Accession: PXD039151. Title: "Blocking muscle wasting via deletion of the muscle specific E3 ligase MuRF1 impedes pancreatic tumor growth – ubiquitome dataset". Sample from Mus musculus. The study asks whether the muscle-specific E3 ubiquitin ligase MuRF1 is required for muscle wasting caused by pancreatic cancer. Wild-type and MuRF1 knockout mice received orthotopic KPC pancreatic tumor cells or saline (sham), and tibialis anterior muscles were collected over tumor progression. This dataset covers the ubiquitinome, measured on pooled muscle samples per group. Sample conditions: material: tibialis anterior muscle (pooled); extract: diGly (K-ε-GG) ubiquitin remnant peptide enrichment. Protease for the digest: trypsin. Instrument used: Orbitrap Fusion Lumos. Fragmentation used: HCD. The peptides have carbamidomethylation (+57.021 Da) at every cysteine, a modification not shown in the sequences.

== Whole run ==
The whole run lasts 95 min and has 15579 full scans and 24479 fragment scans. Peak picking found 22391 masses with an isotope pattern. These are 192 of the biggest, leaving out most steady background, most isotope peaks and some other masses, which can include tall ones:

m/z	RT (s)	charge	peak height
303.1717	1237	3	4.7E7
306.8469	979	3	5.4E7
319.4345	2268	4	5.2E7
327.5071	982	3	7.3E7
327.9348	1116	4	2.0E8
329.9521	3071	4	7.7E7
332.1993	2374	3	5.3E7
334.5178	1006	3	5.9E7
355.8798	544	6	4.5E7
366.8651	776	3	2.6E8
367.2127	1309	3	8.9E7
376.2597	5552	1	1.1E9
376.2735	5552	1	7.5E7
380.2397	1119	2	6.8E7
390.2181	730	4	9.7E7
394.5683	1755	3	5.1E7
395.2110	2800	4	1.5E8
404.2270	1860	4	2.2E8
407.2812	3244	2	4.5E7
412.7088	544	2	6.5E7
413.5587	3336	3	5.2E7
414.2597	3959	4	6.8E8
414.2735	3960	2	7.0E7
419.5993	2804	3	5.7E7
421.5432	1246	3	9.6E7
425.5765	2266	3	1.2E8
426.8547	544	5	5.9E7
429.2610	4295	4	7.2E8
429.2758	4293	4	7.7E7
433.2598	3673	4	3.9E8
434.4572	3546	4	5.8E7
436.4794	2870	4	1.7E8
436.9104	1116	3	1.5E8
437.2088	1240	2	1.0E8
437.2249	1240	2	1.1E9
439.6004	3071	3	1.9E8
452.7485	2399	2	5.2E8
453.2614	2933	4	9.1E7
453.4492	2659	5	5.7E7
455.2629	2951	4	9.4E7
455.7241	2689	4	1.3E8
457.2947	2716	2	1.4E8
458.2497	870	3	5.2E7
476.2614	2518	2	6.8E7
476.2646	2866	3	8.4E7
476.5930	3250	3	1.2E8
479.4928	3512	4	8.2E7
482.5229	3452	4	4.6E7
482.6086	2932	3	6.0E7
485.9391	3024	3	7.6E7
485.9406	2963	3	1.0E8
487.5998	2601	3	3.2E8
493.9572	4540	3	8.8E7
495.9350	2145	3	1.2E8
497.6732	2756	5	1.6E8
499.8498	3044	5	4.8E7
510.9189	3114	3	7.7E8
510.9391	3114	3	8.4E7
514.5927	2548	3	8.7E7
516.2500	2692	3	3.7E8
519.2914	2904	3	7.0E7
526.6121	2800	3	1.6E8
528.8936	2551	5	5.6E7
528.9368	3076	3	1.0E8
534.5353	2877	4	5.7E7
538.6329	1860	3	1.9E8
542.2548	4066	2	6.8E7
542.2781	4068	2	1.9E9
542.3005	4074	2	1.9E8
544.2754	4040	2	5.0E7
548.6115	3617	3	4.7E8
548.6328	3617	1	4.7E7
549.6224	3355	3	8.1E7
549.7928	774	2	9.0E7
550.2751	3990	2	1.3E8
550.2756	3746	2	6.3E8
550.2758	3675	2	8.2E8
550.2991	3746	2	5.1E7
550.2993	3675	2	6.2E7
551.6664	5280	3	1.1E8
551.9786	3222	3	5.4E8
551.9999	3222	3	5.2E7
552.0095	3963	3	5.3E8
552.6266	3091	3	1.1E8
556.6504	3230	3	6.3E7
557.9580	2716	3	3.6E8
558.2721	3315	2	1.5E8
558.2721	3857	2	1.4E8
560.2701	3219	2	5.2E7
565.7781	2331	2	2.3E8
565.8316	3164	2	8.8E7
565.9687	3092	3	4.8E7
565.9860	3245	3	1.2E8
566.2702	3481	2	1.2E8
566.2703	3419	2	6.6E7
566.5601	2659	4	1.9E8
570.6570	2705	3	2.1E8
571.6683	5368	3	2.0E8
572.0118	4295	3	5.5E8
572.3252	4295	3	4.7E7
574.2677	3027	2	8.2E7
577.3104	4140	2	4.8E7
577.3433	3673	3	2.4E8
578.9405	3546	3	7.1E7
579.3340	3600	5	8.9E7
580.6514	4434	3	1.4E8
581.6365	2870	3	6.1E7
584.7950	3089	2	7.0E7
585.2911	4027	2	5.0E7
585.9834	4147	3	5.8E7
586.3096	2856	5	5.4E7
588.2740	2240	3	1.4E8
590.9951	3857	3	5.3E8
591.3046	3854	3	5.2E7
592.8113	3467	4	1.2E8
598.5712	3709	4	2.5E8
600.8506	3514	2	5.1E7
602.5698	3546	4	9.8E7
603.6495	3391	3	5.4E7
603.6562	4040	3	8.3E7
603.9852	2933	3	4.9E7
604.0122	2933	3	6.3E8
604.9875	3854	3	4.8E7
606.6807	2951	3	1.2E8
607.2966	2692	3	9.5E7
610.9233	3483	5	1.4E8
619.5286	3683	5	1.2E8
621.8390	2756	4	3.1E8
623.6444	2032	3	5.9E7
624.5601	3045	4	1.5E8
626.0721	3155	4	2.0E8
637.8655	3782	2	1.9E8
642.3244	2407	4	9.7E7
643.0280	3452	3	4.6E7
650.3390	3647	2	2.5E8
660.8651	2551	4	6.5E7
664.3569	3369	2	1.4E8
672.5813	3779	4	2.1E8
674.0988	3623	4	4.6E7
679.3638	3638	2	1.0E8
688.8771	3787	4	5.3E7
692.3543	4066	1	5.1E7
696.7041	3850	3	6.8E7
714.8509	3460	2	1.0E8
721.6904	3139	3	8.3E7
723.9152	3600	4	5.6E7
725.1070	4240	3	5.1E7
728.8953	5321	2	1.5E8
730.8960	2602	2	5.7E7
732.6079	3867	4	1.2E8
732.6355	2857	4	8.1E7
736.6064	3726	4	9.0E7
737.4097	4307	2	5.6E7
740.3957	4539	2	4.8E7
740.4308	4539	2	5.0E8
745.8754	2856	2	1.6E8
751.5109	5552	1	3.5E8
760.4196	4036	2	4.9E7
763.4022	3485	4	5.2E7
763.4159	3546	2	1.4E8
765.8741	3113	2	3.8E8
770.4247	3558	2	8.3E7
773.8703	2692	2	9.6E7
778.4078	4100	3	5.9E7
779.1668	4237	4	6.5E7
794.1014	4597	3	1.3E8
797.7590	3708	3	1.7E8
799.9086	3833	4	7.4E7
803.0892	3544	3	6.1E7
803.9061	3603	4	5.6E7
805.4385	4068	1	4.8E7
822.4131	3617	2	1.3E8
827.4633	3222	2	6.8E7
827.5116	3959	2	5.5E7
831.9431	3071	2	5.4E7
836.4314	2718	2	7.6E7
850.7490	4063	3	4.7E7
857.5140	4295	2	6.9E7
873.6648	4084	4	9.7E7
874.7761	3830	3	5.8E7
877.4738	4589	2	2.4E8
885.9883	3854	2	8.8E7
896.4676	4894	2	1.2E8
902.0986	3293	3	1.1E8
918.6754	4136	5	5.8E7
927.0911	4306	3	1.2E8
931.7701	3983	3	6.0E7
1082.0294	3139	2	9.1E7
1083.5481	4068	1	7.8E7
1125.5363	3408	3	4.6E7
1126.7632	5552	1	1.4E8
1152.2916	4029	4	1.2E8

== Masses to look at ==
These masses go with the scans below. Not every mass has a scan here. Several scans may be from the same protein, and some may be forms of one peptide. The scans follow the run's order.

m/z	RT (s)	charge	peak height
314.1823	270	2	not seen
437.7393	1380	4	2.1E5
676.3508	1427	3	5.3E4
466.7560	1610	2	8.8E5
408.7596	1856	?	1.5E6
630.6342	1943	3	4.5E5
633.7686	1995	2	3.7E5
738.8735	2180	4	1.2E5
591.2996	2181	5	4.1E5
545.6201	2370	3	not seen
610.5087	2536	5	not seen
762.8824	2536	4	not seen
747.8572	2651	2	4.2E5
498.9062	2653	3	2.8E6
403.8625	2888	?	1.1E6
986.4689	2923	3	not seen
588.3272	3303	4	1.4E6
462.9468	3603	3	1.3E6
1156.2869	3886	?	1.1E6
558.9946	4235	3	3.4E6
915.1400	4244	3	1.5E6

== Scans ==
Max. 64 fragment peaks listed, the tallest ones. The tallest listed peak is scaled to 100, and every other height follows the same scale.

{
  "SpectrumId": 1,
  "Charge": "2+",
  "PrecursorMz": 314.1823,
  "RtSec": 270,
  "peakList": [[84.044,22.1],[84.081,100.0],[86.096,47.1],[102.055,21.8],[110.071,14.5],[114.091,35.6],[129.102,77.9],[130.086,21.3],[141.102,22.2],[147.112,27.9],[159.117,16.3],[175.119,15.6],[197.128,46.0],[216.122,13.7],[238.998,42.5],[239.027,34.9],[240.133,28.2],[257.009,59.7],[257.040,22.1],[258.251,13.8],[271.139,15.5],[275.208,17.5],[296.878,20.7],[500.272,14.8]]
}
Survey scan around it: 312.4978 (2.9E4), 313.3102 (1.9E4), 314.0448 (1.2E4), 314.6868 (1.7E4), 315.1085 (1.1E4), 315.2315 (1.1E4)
Explained peaks: nothing assigned
Top candidate: not identified

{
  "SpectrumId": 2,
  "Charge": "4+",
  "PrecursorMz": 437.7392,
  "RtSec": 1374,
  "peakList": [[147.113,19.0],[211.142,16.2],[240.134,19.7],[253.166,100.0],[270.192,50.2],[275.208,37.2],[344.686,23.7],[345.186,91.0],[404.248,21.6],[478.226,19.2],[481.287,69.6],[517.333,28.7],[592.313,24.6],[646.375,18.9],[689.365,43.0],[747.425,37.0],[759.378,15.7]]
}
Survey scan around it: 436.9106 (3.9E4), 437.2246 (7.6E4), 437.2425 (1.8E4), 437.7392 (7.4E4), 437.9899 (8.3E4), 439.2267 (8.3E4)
Explained peaks: 147.113 (y1); 275.208 (y2); 404.248 (y3); 517.333 (y4); 646.375 (y5); 747.425 (y6); 270.192 (b2); 481.287 (b4); 759.378 (b6); 253.166 (b2-NH3)
Top candidate: LRPNYDK[GG]TEIEKK (prob. 99%)

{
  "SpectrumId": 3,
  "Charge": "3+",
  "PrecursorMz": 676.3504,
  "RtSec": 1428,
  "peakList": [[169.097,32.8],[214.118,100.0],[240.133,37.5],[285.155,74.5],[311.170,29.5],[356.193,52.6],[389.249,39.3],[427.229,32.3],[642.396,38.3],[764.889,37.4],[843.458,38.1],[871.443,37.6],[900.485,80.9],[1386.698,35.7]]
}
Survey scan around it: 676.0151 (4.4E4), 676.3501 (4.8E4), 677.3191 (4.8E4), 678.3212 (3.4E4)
Explained peaks: 389.249 (y2); 642.396 (y5); 843.458 (y7); 900.485 (y8); 1386.698 (y12); 764.889 (y14²⁺); 871.443 (y17²⁺); 214.118 (b3); 285.155 (b4); 356.193 (b5); 427.229 (b6)
Top candidate: AAAAAAAAATEQQGSNGPVK[GG]K picked at isotope +1 (prob. 95%)

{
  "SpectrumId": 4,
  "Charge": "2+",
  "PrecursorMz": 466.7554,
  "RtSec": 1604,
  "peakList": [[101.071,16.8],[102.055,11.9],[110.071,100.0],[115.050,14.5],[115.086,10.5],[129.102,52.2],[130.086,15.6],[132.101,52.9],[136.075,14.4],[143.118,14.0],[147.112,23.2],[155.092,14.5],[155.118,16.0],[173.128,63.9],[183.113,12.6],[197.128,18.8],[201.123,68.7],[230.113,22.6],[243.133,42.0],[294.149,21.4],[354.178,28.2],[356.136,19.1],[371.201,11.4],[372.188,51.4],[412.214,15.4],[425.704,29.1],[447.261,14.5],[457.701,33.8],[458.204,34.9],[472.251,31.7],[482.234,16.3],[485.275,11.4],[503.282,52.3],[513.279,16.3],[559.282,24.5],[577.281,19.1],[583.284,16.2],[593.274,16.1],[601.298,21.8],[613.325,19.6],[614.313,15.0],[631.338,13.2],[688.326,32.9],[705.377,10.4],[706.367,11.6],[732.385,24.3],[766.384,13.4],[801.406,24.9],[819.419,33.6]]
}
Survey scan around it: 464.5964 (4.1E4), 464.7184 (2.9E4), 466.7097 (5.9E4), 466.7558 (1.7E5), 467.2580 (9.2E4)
Explained peaks: 132.101 (y1); 503.282 (y3); 631.338 (y4); 732.385 (y5); 819.419 (y6); 201.123 (b2); 801.406 (b6); 243.133 (y2-H2O); 485.275 (y3-H2O); 613.325 (y4-H2O); 614.313 (y4-NH3); 183.113 (b2-H2O); 412.214 (b4-H2O); 173.128 (a2); 472.251 (internal-TQK[GG]); 559.282 (internal-STQK[GG]); 101.071 (imm. Q); 102.055 (imm. E)
Top candidate: ISTQK[GG]EI (prob. 90%)

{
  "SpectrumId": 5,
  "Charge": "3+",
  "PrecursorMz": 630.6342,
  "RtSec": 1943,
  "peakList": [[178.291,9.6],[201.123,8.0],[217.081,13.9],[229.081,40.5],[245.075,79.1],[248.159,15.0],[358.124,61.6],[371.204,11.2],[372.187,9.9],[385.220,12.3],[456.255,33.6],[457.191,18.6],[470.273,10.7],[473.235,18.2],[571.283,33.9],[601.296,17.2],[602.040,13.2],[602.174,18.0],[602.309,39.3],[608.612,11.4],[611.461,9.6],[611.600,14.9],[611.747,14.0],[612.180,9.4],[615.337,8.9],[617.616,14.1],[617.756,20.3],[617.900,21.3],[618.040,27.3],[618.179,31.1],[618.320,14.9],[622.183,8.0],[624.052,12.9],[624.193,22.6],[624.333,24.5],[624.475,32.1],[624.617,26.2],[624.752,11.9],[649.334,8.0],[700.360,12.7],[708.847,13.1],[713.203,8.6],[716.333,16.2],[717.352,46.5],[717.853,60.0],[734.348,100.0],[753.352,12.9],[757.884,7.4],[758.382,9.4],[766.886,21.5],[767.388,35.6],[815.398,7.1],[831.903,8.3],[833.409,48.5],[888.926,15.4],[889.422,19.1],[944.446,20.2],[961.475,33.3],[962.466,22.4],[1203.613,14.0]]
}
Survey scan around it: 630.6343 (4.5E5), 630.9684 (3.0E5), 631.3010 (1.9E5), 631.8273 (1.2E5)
Explained peaks: 248.159 (y2); 385.220 (y3); 456.255 (y4); 571.283 (y5); 734.348 (y6); 833.409 (y7); 961.475 (y8); 1203.613 (y9); 602.309 (y9²⁺); 717.352 (y11²⁺); 766.886 (y12²⁺); 888.926 (y14²⁺); 229.081 (b2); 358.124 (b3); 457.191 (b4); 753.352 (b12²⁺); 716.333 (y6-H2O); 815.398 (y7-H2O); 944.446 (y8-NH3); 708.847 (y11-NH3²⁺); 757.884 (y12-H2O²⁺); 758.382 (y12-NH3²⁺); 201.123 (internal-VT); 217.081 (internal-DE-CO); 245.075 (internal-DE); 371.204 (internal-K[GG]Q); 372.187 (internal-EK[GG]); 470.273 (internal-K[GG]QV); 473.235 (internal-TEK[GG]); 601.296 (internal-TEK[GG]Q); 717.853 (y11²⁺ M+1); 767.388 (y12²⁺ M+1); 889.422 (y14²⁺ M+1)
Top candidate: [Acetyl]-ADEVTEK[GG]QVYDAHTK (prob. 99%)

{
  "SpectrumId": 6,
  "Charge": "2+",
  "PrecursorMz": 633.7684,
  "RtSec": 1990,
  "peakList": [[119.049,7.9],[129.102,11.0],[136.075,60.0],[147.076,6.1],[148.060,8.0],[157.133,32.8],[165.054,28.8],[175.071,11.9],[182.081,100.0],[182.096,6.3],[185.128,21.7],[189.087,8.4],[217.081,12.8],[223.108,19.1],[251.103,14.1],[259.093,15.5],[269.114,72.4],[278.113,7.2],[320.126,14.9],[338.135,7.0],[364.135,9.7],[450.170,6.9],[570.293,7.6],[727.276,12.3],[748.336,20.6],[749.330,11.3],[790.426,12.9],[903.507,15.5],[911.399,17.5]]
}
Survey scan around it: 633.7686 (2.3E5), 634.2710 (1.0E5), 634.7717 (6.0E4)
Explained peaks: nothing assigned
Top candidate: no peptide assigned

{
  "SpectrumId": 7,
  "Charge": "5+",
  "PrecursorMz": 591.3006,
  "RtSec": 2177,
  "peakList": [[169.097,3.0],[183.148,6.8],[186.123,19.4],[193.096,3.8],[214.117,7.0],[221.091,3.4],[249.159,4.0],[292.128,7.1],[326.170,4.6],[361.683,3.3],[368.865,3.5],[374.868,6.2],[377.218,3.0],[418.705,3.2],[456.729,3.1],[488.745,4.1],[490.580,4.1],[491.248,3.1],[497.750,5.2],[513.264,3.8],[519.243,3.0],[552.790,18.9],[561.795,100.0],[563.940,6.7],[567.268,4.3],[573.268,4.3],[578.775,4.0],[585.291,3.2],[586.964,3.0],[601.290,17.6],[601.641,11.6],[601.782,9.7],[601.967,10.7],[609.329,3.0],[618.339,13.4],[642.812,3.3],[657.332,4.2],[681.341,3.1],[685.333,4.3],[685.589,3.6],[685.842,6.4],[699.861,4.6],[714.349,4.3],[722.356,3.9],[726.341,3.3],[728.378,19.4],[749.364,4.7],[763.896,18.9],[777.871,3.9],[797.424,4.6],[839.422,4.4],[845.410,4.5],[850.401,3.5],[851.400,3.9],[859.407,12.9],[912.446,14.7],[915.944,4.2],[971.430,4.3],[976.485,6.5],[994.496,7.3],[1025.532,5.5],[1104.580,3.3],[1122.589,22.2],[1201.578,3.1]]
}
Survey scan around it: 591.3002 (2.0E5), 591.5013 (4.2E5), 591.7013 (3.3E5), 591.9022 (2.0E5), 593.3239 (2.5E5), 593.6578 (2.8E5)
Explained peaks: 797.424 (y6); 912.446 (y7); 456.729 (y7²⁺); 1025.532 (y8); 513.264 (y8²⁺); 1122.589 (y9); 561.795 (y9²⁺); 374.868 (y9³⁺); 618.339 (y10²⁺); 699.861 (y11²⁺); 728.378 (y12²⁺); 763.896 (y13²⁺); 214.117 (b2); 585.291 (b5); 722.356 (b6); 361.683 (b6²⁺); 418.705 (b7²⁺); 519.243 (b9²⁺); 749.364 (b12²⁺); 777.871 (b13²⁺); 859.407 (b14²⁺); 573.268 (b14³⁺); 915.944 (b15²⁺); 1104.580 (y9-H2O); 552.790 (y9-H2O²⁺); 609.329 (y10-H2O²⁺); 850.401 (b14-H2O²⁺); 186.123 (a2); 193.096 (internal-GY-CO); 221.091 (internal-GY); 292.128 (internal-AGY); 326.170 (internal-PID); 726.341 (internal-PIDEDR)
Top candidate: NVNKEHNSNFK[GG]AGYIPIDEDRLHK (prob. 98%)

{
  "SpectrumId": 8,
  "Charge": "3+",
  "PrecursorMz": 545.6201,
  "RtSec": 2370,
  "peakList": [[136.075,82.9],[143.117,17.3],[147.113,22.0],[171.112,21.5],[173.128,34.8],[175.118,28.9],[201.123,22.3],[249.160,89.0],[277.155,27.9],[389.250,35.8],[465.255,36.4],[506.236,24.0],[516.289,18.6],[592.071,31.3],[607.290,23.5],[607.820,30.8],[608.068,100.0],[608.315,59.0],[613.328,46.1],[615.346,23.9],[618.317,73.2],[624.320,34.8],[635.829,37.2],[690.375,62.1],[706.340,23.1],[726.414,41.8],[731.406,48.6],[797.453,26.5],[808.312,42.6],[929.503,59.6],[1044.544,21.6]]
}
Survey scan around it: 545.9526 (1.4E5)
Explained peaks: 147.113 (y1); 389.250 (y2); 618.317 (y4); 731.406 (y5); 929.503 (y7); 465.255 (y7²⁺); 277.155 (b2); 706.340 (b6); 249.160 (a2); 173.128 (internal-SL-CO); 201.123 (internal-SL); 136.075 (imm. Y)
Top candidate: LYSLNDPTLNDK[GG]K (prob. 98%)

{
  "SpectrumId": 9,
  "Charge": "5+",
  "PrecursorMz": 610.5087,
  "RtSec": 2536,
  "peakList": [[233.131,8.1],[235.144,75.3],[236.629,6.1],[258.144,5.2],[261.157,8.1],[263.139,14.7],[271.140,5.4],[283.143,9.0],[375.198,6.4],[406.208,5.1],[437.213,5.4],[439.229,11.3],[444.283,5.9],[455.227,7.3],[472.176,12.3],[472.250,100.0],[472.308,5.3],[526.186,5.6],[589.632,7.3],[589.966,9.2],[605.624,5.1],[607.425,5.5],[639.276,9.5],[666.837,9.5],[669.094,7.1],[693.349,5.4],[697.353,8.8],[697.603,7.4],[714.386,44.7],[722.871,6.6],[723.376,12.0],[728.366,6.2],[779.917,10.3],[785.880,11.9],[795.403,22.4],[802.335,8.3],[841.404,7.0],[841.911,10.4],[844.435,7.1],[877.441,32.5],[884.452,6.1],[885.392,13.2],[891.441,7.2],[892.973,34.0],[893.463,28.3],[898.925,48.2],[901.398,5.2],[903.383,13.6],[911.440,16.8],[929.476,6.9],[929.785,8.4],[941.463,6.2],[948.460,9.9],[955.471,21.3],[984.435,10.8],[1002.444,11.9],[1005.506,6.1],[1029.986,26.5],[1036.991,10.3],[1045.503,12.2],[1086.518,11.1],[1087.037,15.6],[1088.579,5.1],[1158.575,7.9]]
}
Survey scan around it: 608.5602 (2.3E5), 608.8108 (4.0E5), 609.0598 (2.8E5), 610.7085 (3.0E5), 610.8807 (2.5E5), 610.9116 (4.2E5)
Explained peaks: 261.157 (y2); 375.198 (y3); 472.250 (y4); 236.629 (y4²⁺); 714.386 (y5); 877.441 (y6); 439.229 (y6²⁺); 844.435 (y13²⁺); 892.973 (y14²⁺); 929.476 (y23³⁺); 263.139 (b2); 901.398 (b8); 1029.986 (b18²⁺); 1086.518 (b19²⁺); 455.227 (y4-NH3); 697.353 (y5-NH3); 884.452 (y14-NH3²⁺); 235.144 (a2); 406.208 (internal-YK[GG]); 437.213 (internal-EGHL)
Top candidate: YVDSEGHLYTVPIREQGNIYK[GG]PNNK (prob. 90%)

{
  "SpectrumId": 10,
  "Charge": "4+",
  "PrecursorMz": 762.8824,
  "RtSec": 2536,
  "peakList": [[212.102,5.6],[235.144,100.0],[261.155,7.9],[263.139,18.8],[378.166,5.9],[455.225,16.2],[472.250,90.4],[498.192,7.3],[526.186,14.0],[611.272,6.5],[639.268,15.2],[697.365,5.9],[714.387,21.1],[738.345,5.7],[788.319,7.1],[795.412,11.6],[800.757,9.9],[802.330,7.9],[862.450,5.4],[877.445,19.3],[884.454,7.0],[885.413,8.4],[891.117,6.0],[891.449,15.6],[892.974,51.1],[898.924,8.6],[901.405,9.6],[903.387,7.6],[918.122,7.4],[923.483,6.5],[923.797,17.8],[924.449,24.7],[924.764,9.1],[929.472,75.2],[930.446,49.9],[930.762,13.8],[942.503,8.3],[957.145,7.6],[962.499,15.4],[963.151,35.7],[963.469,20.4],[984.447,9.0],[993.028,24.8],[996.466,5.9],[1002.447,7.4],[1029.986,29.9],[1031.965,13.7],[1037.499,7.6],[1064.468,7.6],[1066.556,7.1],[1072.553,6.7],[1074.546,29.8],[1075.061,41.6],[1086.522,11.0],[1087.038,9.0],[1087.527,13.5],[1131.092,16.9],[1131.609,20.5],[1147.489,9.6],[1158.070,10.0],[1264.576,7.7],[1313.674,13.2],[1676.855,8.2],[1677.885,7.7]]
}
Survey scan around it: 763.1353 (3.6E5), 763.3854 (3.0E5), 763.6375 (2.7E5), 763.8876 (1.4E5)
The same neutral mass as scan 9, in a different charge state and at about the same time. Shared peaks include scan 9's b18²⁺, b19²⁺, y2, y4, y5, y6, y14²⁺ and y23³⁺.
Explained peaks: 261.155 (y2); 472.250 (y4); 714.387 (y5); 877.445 (y6); 892.974 (y14²⁺); 942.503 (y15²⁺); 993.028 (y16²⁺); 1074.546 (y17²⁺); 1131.092 (y18²⁺); 891.117 (y22³⁺); 929.472 (y23³⁺); 962.499 (y24³⁺); 263.139 (b2); 378.166 (b3); 788.319 (b7); 901.405 (b8); 1064.468 (b9); 1264.576 (b11); 1029.986 (b18²⁺); 1086.522 (b19²⁺); 455.225 (y4-NH3); 697.365 (y5-NH3); 884.454 (y14-NH3²⁺); 1147.489 (b10-H2O); 235.144 (a2); 212.102 (internal-PN); 891.449 (y22³⁺ M+1)
Top candidate: YVDSEGHLYTVPIREQGNIYK[GG]PNNK (prob. 99%)

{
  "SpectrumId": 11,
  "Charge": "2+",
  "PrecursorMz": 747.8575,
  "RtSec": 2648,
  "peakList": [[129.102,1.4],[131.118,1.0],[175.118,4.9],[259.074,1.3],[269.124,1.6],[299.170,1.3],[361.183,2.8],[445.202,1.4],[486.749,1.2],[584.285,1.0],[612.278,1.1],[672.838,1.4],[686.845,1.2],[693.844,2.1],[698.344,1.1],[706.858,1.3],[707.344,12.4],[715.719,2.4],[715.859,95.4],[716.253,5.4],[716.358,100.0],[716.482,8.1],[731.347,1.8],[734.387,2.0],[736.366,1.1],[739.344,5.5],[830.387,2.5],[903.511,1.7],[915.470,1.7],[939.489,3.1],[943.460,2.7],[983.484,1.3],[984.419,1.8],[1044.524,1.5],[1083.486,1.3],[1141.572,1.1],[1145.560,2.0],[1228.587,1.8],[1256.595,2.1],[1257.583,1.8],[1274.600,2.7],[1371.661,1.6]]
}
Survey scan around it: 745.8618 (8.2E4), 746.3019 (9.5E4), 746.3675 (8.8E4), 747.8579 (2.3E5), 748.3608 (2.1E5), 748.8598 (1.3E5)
Explained peaks: 175.118 (y1); 736.366 (y6); 612.278 (b4); 830.387 (b6); 943.460 (b7); 1044.524 (b8); 1145.560 (y9-CH4SO); 1274.600 (y10-CH4SO); 269.124 (b2-NH3); 1256.595 (b10-CH4SO); 584.285 (a4); 915.470 (a7); 715.859 (precursor-CH4SO²⁺); 739.344 (precursor-NH3²⁺); 716.358 (precursor-CH4SO²⁺ M+1)
Top candidate: REYYFAITM[Oxidation]ER (prob. 90%)

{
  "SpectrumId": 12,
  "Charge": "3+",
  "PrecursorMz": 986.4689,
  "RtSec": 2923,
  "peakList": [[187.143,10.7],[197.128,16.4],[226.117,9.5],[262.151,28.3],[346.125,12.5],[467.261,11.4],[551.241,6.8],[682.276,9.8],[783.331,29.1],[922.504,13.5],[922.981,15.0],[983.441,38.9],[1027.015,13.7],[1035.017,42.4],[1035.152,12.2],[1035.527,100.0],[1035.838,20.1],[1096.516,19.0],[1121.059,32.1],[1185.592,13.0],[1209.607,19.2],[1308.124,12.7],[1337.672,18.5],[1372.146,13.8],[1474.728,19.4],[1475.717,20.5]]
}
Explained peaks: 262.151 (y2); 551.241 (y5); 682.276 (y6); 783.331 (y7); 983.441 (y9); 1096.516 (y10); 1209.607 (y11); 1337.672 (y12); 1474.728 (y13); 1035.017 (y18²⁺); 197.128 (b2-H2O); 187.143 (a2); 226.117 (internal-PQ); 346.125 (internal-TED); 467.261 (internal-PQLQ); 1035.527 (y18²⁺ M+1)
Top candidate: LTEDEEGNPQLQQHQLITVTMSSDSR picked at isotope +1 (prob. 50%) or LTEDEEGN[Deamidated]PQLQQHQLITVTMSSDSR (prob. 15%) or LTEDEEGNPQ[Deamidated]LQQHQLITVTMSSDSR (prob. 10%) or LTEDEEGNPQLQ[Deamidated]QHQLITVTMSSDSR (prob. 5%)

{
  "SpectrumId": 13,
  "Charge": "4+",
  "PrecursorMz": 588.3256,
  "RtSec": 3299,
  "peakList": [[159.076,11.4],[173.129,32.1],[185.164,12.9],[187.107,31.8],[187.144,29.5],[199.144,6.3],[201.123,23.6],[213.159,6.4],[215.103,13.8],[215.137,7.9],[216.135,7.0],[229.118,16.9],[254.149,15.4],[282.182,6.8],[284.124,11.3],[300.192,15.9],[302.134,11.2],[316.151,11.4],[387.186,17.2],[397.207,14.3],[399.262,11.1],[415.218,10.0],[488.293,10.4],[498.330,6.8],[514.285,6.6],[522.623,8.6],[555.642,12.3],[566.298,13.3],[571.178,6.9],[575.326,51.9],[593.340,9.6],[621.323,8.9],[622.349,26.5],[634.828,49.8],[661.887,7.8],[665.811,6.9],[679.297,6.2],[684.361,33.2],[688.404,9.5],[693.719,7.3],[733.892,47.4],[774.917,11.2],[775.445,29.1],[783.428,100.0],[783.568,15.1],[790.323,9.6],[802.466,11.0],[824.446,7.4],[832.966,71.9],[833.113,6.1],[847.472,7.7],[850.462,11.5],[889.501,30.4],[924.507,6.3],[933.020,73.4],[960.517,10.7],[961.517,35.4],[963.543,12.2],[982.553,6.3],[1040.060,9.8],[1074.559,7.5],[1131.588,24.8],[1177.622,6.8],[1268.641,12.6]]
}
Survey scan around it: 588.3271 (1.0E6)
Explained peaks: 488.293 (y4); 575.326 (y5); 688.404 (y6); 802.466 (y7); 960.517 (y9); 1074.559 (y11); 1131.588 (y12); 566.298 (y12²⁺); 1268.641 (y13); 634.828 (y13²⁺); 684.361 (y14²⁺); 733.892 (y15²⁺); 783.428 (y16²⁺); 522.623 (y16³⁺); 832.966 (y17²⁺); 555.642 (y17³⁺); 593.340 (y18³⁺); 933.020 (y19²⁺); 622.349 (y19³⁺); 982.553 (y20²⁺); 1040.060 (y21²⁺); 693.719 (y21³⁺); 159.076 (b2); 387.186 (b4); 774.917 (b17²⁺); 824.446 (y17-NH3²⁺); 924.507 (y19-NH3²⁺); 254.149 (b3-H2O); 173.129 (internal-SI-CO); 185.164 (internal-LV-CO); 187.107 (internal-VS); 199.144 (internal-VV); 201.123 (internal-SI); 213.159 (internal-LV); 215.103 (internal-DV); 229.118 (internal-ID); 282.182 (internal-VSL-H2O); 284.124 (internal-DVS-H2O); 300.192 (internal-VSL); 302.134 (internal-DVS); 316.151 (internal-SID); 399.262 (internal-VSLV); 415.218 (internal-SIDV)
Top candidate: ASIDVSLVVVVHGGGASNISANRK (prob. 99%)

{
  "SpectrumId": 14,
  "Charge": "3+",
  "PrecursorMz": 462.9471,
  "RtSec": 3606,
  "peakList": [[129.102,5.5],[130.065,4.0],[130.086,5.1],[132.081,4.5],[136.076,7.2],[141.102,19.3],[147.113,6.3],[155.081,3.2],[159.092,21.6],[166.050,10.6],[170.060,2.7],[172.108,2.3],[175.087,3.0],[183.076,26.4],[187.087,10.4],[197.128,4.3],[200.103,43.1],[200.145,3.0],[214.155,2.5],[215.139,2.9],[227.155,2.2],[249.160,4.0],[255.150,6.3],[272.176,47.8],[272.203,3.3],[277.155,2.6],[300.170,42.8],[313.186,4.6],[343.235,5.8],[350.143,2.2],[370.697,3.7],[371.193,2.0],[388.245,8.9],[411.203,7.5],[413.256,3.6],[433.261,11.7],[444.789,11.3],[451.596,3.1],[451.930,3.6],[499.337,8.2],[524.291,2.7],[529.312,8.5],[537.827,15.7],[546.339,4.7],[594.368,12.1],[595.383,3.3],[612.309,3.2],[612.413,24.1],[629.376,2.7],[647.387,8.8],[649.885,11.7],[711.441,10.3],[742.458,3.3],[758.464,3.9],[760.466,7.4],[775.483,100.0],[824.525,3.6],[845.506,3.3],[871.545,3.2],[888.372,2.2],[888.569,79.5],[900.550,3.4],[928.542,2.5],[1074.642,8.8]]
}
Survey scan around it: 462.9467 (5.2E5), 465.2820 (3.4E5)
Explained peaks: 147.113 (y1); 343.235 (y3); 499.337 (y4); 612.413 (y5); 775.483 (y6); 388.245 (y6²⁺); 888.569 (y7); 444.789 (y7²⁺); 1074.642 (y8); 537.827 (y8²⁺); 594.368 (y9²⁺); 200.103 (b2); 313.186 (b3); 129.102 (y1-H2O); 130.086 (y1-NH3); 758.464 (y6-NH3); 871.545 (y7-NH3); 529.312 (y8-NH3²⁺); 649.885 (y10-NH3²⁺); 183.076 (b2-NH3); 172.108 (a2); 197.128 (internal-PV); 249.160 (internal-IY-CO); 272.176 (internal-LW-CO); 277.155 (internal-IY); 300.170 (internal-LW); 413.256 (internal-LWI); 546.339 (internal-IYLR); 136.076 (imm. Y); 159.092 (imm. W)
Top candidate: AQLWIYLRPVK (prob. 99%)

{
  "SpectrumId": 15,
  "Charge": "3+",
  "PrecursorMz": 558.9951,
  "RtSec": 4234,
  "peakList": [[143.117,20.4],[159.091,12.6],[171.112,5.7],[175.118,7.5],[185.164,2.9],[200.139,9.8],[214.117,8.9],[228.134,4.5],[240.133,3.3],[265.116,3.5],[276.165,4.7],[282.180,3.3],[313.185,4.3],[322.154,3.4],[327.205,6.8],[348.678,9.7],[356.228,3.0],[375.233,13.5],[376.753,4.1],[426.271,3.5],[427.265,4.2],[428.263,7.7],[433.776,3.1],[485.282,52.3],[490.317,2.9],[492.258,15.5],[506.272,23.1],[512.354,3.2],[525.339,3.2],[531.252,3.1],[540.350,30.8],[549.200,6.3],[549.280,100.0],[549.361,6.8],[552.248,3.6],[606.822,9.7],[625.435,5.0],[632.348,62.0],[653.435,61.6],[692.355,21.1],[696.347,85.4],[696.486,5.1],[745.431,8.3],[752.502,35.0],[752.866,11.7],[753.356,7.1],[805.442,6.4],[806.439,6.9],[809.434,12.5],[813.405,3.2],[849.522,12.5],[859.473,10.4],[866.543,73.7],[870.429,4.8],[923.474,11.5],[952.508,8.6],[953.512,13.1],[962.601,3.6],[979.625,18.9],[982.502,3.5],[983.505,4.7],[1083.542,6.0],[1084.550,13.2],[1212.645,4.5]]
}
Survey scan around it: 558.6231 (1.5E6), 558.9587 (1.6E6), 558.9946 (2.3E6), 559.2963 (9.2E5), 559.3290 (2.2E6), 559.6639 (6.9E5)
Explained peaks: 175.118 (y1); 322.154 (y2); 492.258 (y4); 549.280 (y5); 696.347 (y6); 348.678 (y6²⁺); 809.434 (y7); 923.474 (y8); 356.228 (b3); 427.265 (b4); 540.350 (b5); 653.435 (b6); 752.502 (b7); 376.753 (b7²⁺); 866.543 (b8); 433.776 (b8²⁺); 979.625 (b9); 490.317 (b9²⁺); 428.263 (y4-CH4SO); 485.282 (y5-CH4SO); 632.348 (y6-CH4SO); 745.431 (y7-CH4SO); 859.473 (y8-CH4SO); 849.522 (b8-NH3); 962.601 (b9-NH3); 512.354 (a5); 625.435 (a6); 200.139 (internal-VQ-CO); 214.117 (internal-VN); 228.134 (internal-VQ); 313.185 (internal-QAI); 426.271 (internal-QAIL)
Top candidate: KVQAILVNIFGGIM[Oxidation]R (prob. 99%)
Probably co-isolated: AVYEKMFLWMVTR (3+, m/z 558.62): 171.112 (b2); 276.165 (y2); 375.233 (y3); 506.272 (y4); 692.355 (y5); 805.442 (y6); 952.508 (y7); 982.502 (b8); 1083.542 (y8)

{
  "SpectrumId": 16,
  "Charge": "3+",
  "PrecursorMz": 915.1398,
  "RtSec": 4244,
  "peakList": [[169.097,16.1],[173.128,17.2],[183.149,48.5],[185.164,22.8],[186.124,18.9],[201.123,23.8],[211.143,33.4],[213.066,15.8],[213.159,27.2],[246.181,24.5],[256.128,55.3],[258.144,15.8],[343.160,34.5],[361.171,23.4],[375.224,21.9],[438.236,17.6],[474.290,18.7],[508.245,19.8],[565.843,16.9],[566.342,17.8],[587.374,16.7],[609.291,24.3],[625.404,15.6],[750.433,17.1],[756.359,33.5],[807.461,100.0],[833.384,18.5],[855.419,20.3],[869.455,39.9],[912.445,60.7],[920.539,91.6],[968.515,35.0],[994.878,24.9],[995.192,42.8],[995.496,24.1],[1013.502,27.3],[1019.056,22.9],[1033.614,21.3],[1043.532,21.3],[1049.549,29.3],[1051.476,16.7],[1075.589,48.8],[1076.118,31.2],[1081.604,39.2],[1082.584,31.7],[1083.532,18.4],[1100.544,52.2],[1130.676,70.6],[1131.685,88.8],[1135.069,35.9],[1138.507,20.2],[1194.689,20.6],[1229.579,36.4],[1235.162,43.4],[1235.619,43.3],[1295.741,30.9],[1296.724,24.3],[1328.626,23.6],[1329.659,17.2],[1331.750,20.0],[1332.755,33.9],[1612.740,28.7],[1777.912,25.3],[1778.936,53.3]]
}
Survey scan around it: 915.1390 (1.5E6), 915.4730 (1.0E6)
Explained peaks: 246.181 (y2); 375.224 (y3); 474.290 (y4); 587.374 (y5); 750.433 (y6); 807.461 (y7); 920.539 (y8); 1033.614 (y9); 1130.676 (y10); 565.843 (y10²⁺); 1331.750 (y13); 1777.912 (y17); 1235.619 (y23²⁺); 361.171 (b4); 508.245 (b5); 912.445 (b18²⁺); 256.128 (b3-H2O); 343.160 (b4-H2O); 566.342 (y10²⁺ M+1); 1131.685 (y10 M+1)
Top candidate: SSVSFSWGKPAYDGGSPIIGYLVEVK (prob. 75%)

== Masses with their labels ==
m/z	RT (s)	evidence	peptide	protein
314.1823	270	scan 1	not assigned	-
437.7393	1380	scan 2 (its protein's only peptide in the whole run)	LRPNYDK[GG]TEIEKK	Herc1 (rests on one peptide)
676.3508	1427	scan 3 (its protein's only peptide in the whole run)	AAAAAAAAATEQQGSNGPVK[GG]K picked at isotope +1	Sgcb (rests on one peptide)
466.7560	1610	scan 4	ISTQK[GG]EI	Cav1
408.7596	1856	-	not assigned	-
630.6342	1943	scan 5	[Acetyl]-ADEVTEK[GG]QVYDAHTK	Cav1
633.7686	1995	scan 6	not assigned	-
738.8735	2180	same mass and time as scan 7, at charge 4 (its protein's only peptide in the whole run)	NVNKEHNSNFK[GG]AGYIPIDEDRLHK	Sgcb (rests on one peptide)
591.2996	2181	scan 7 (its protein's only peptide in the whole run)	NVNKEHNSNFK[GG]AGYIPIDEDRLHK	Sgcb (rests on one peptide)
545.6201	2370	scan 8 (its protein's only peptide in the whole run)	LYSLNDPTLNDK[GG]K	Popdc1 (rests on one peptide)
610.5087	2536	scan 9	YVDSEGHLYTVPIREQGNIYK[GG]PNNK	Cav1
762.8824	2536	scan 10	YVDSEGHLYTVPIREQGNIYK[GG]PNNK	Cav1
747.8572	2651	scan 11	REYYFAITM[Oxidation]ER	Sucla2
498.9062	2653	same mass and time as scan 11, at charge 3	REYYFAITM[Oxidation]ER	Sucla2
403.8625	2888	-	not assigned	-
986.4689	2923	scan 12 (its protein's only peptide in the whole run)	LTEDEEGNPQLQQHQLITVTMSSDSR picked at isotope +1 (modification uncertain)	Pdhx (rests on one peptide)
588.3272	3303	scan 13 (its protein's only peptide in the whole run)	ASIDVSLVVVVHGGGASNISANRK	Asrgl1 (rests on one peptide)
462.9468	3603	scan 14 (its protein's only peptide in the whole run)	AQLWIYLRPVK	Mstn (rests on one peptide)
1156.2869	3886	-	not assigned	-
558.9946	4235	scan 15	KVQAILVNIFGGIM[Oxidation]R	Sucla2
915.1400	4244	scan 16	SSVSFSWGKPAYDGGSPIIGYLVEVK (uncertain)	-

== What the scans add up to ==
- Scans 3 and 7: 2 peptides of Beta-sarcoglycan (Sgcb, P82349). These scans cover residues 2-22 and 33-56 of its 320 residues.
- Scans 4, 5, 9 and 10: 3 peptides of Caveolin-1 (Cav1, P49817). These scans cover residues 6-30, 33-47 and 172-178 of its 178 residues.
- Scans 11 and 15: 2 peptides of Succinate--CoA ligase [ADP-forming] subunit beta, mitochondrial (Sucla2, Q9Z2I9). These scans cover residues 165-175 and 369-383 of its 463 residues.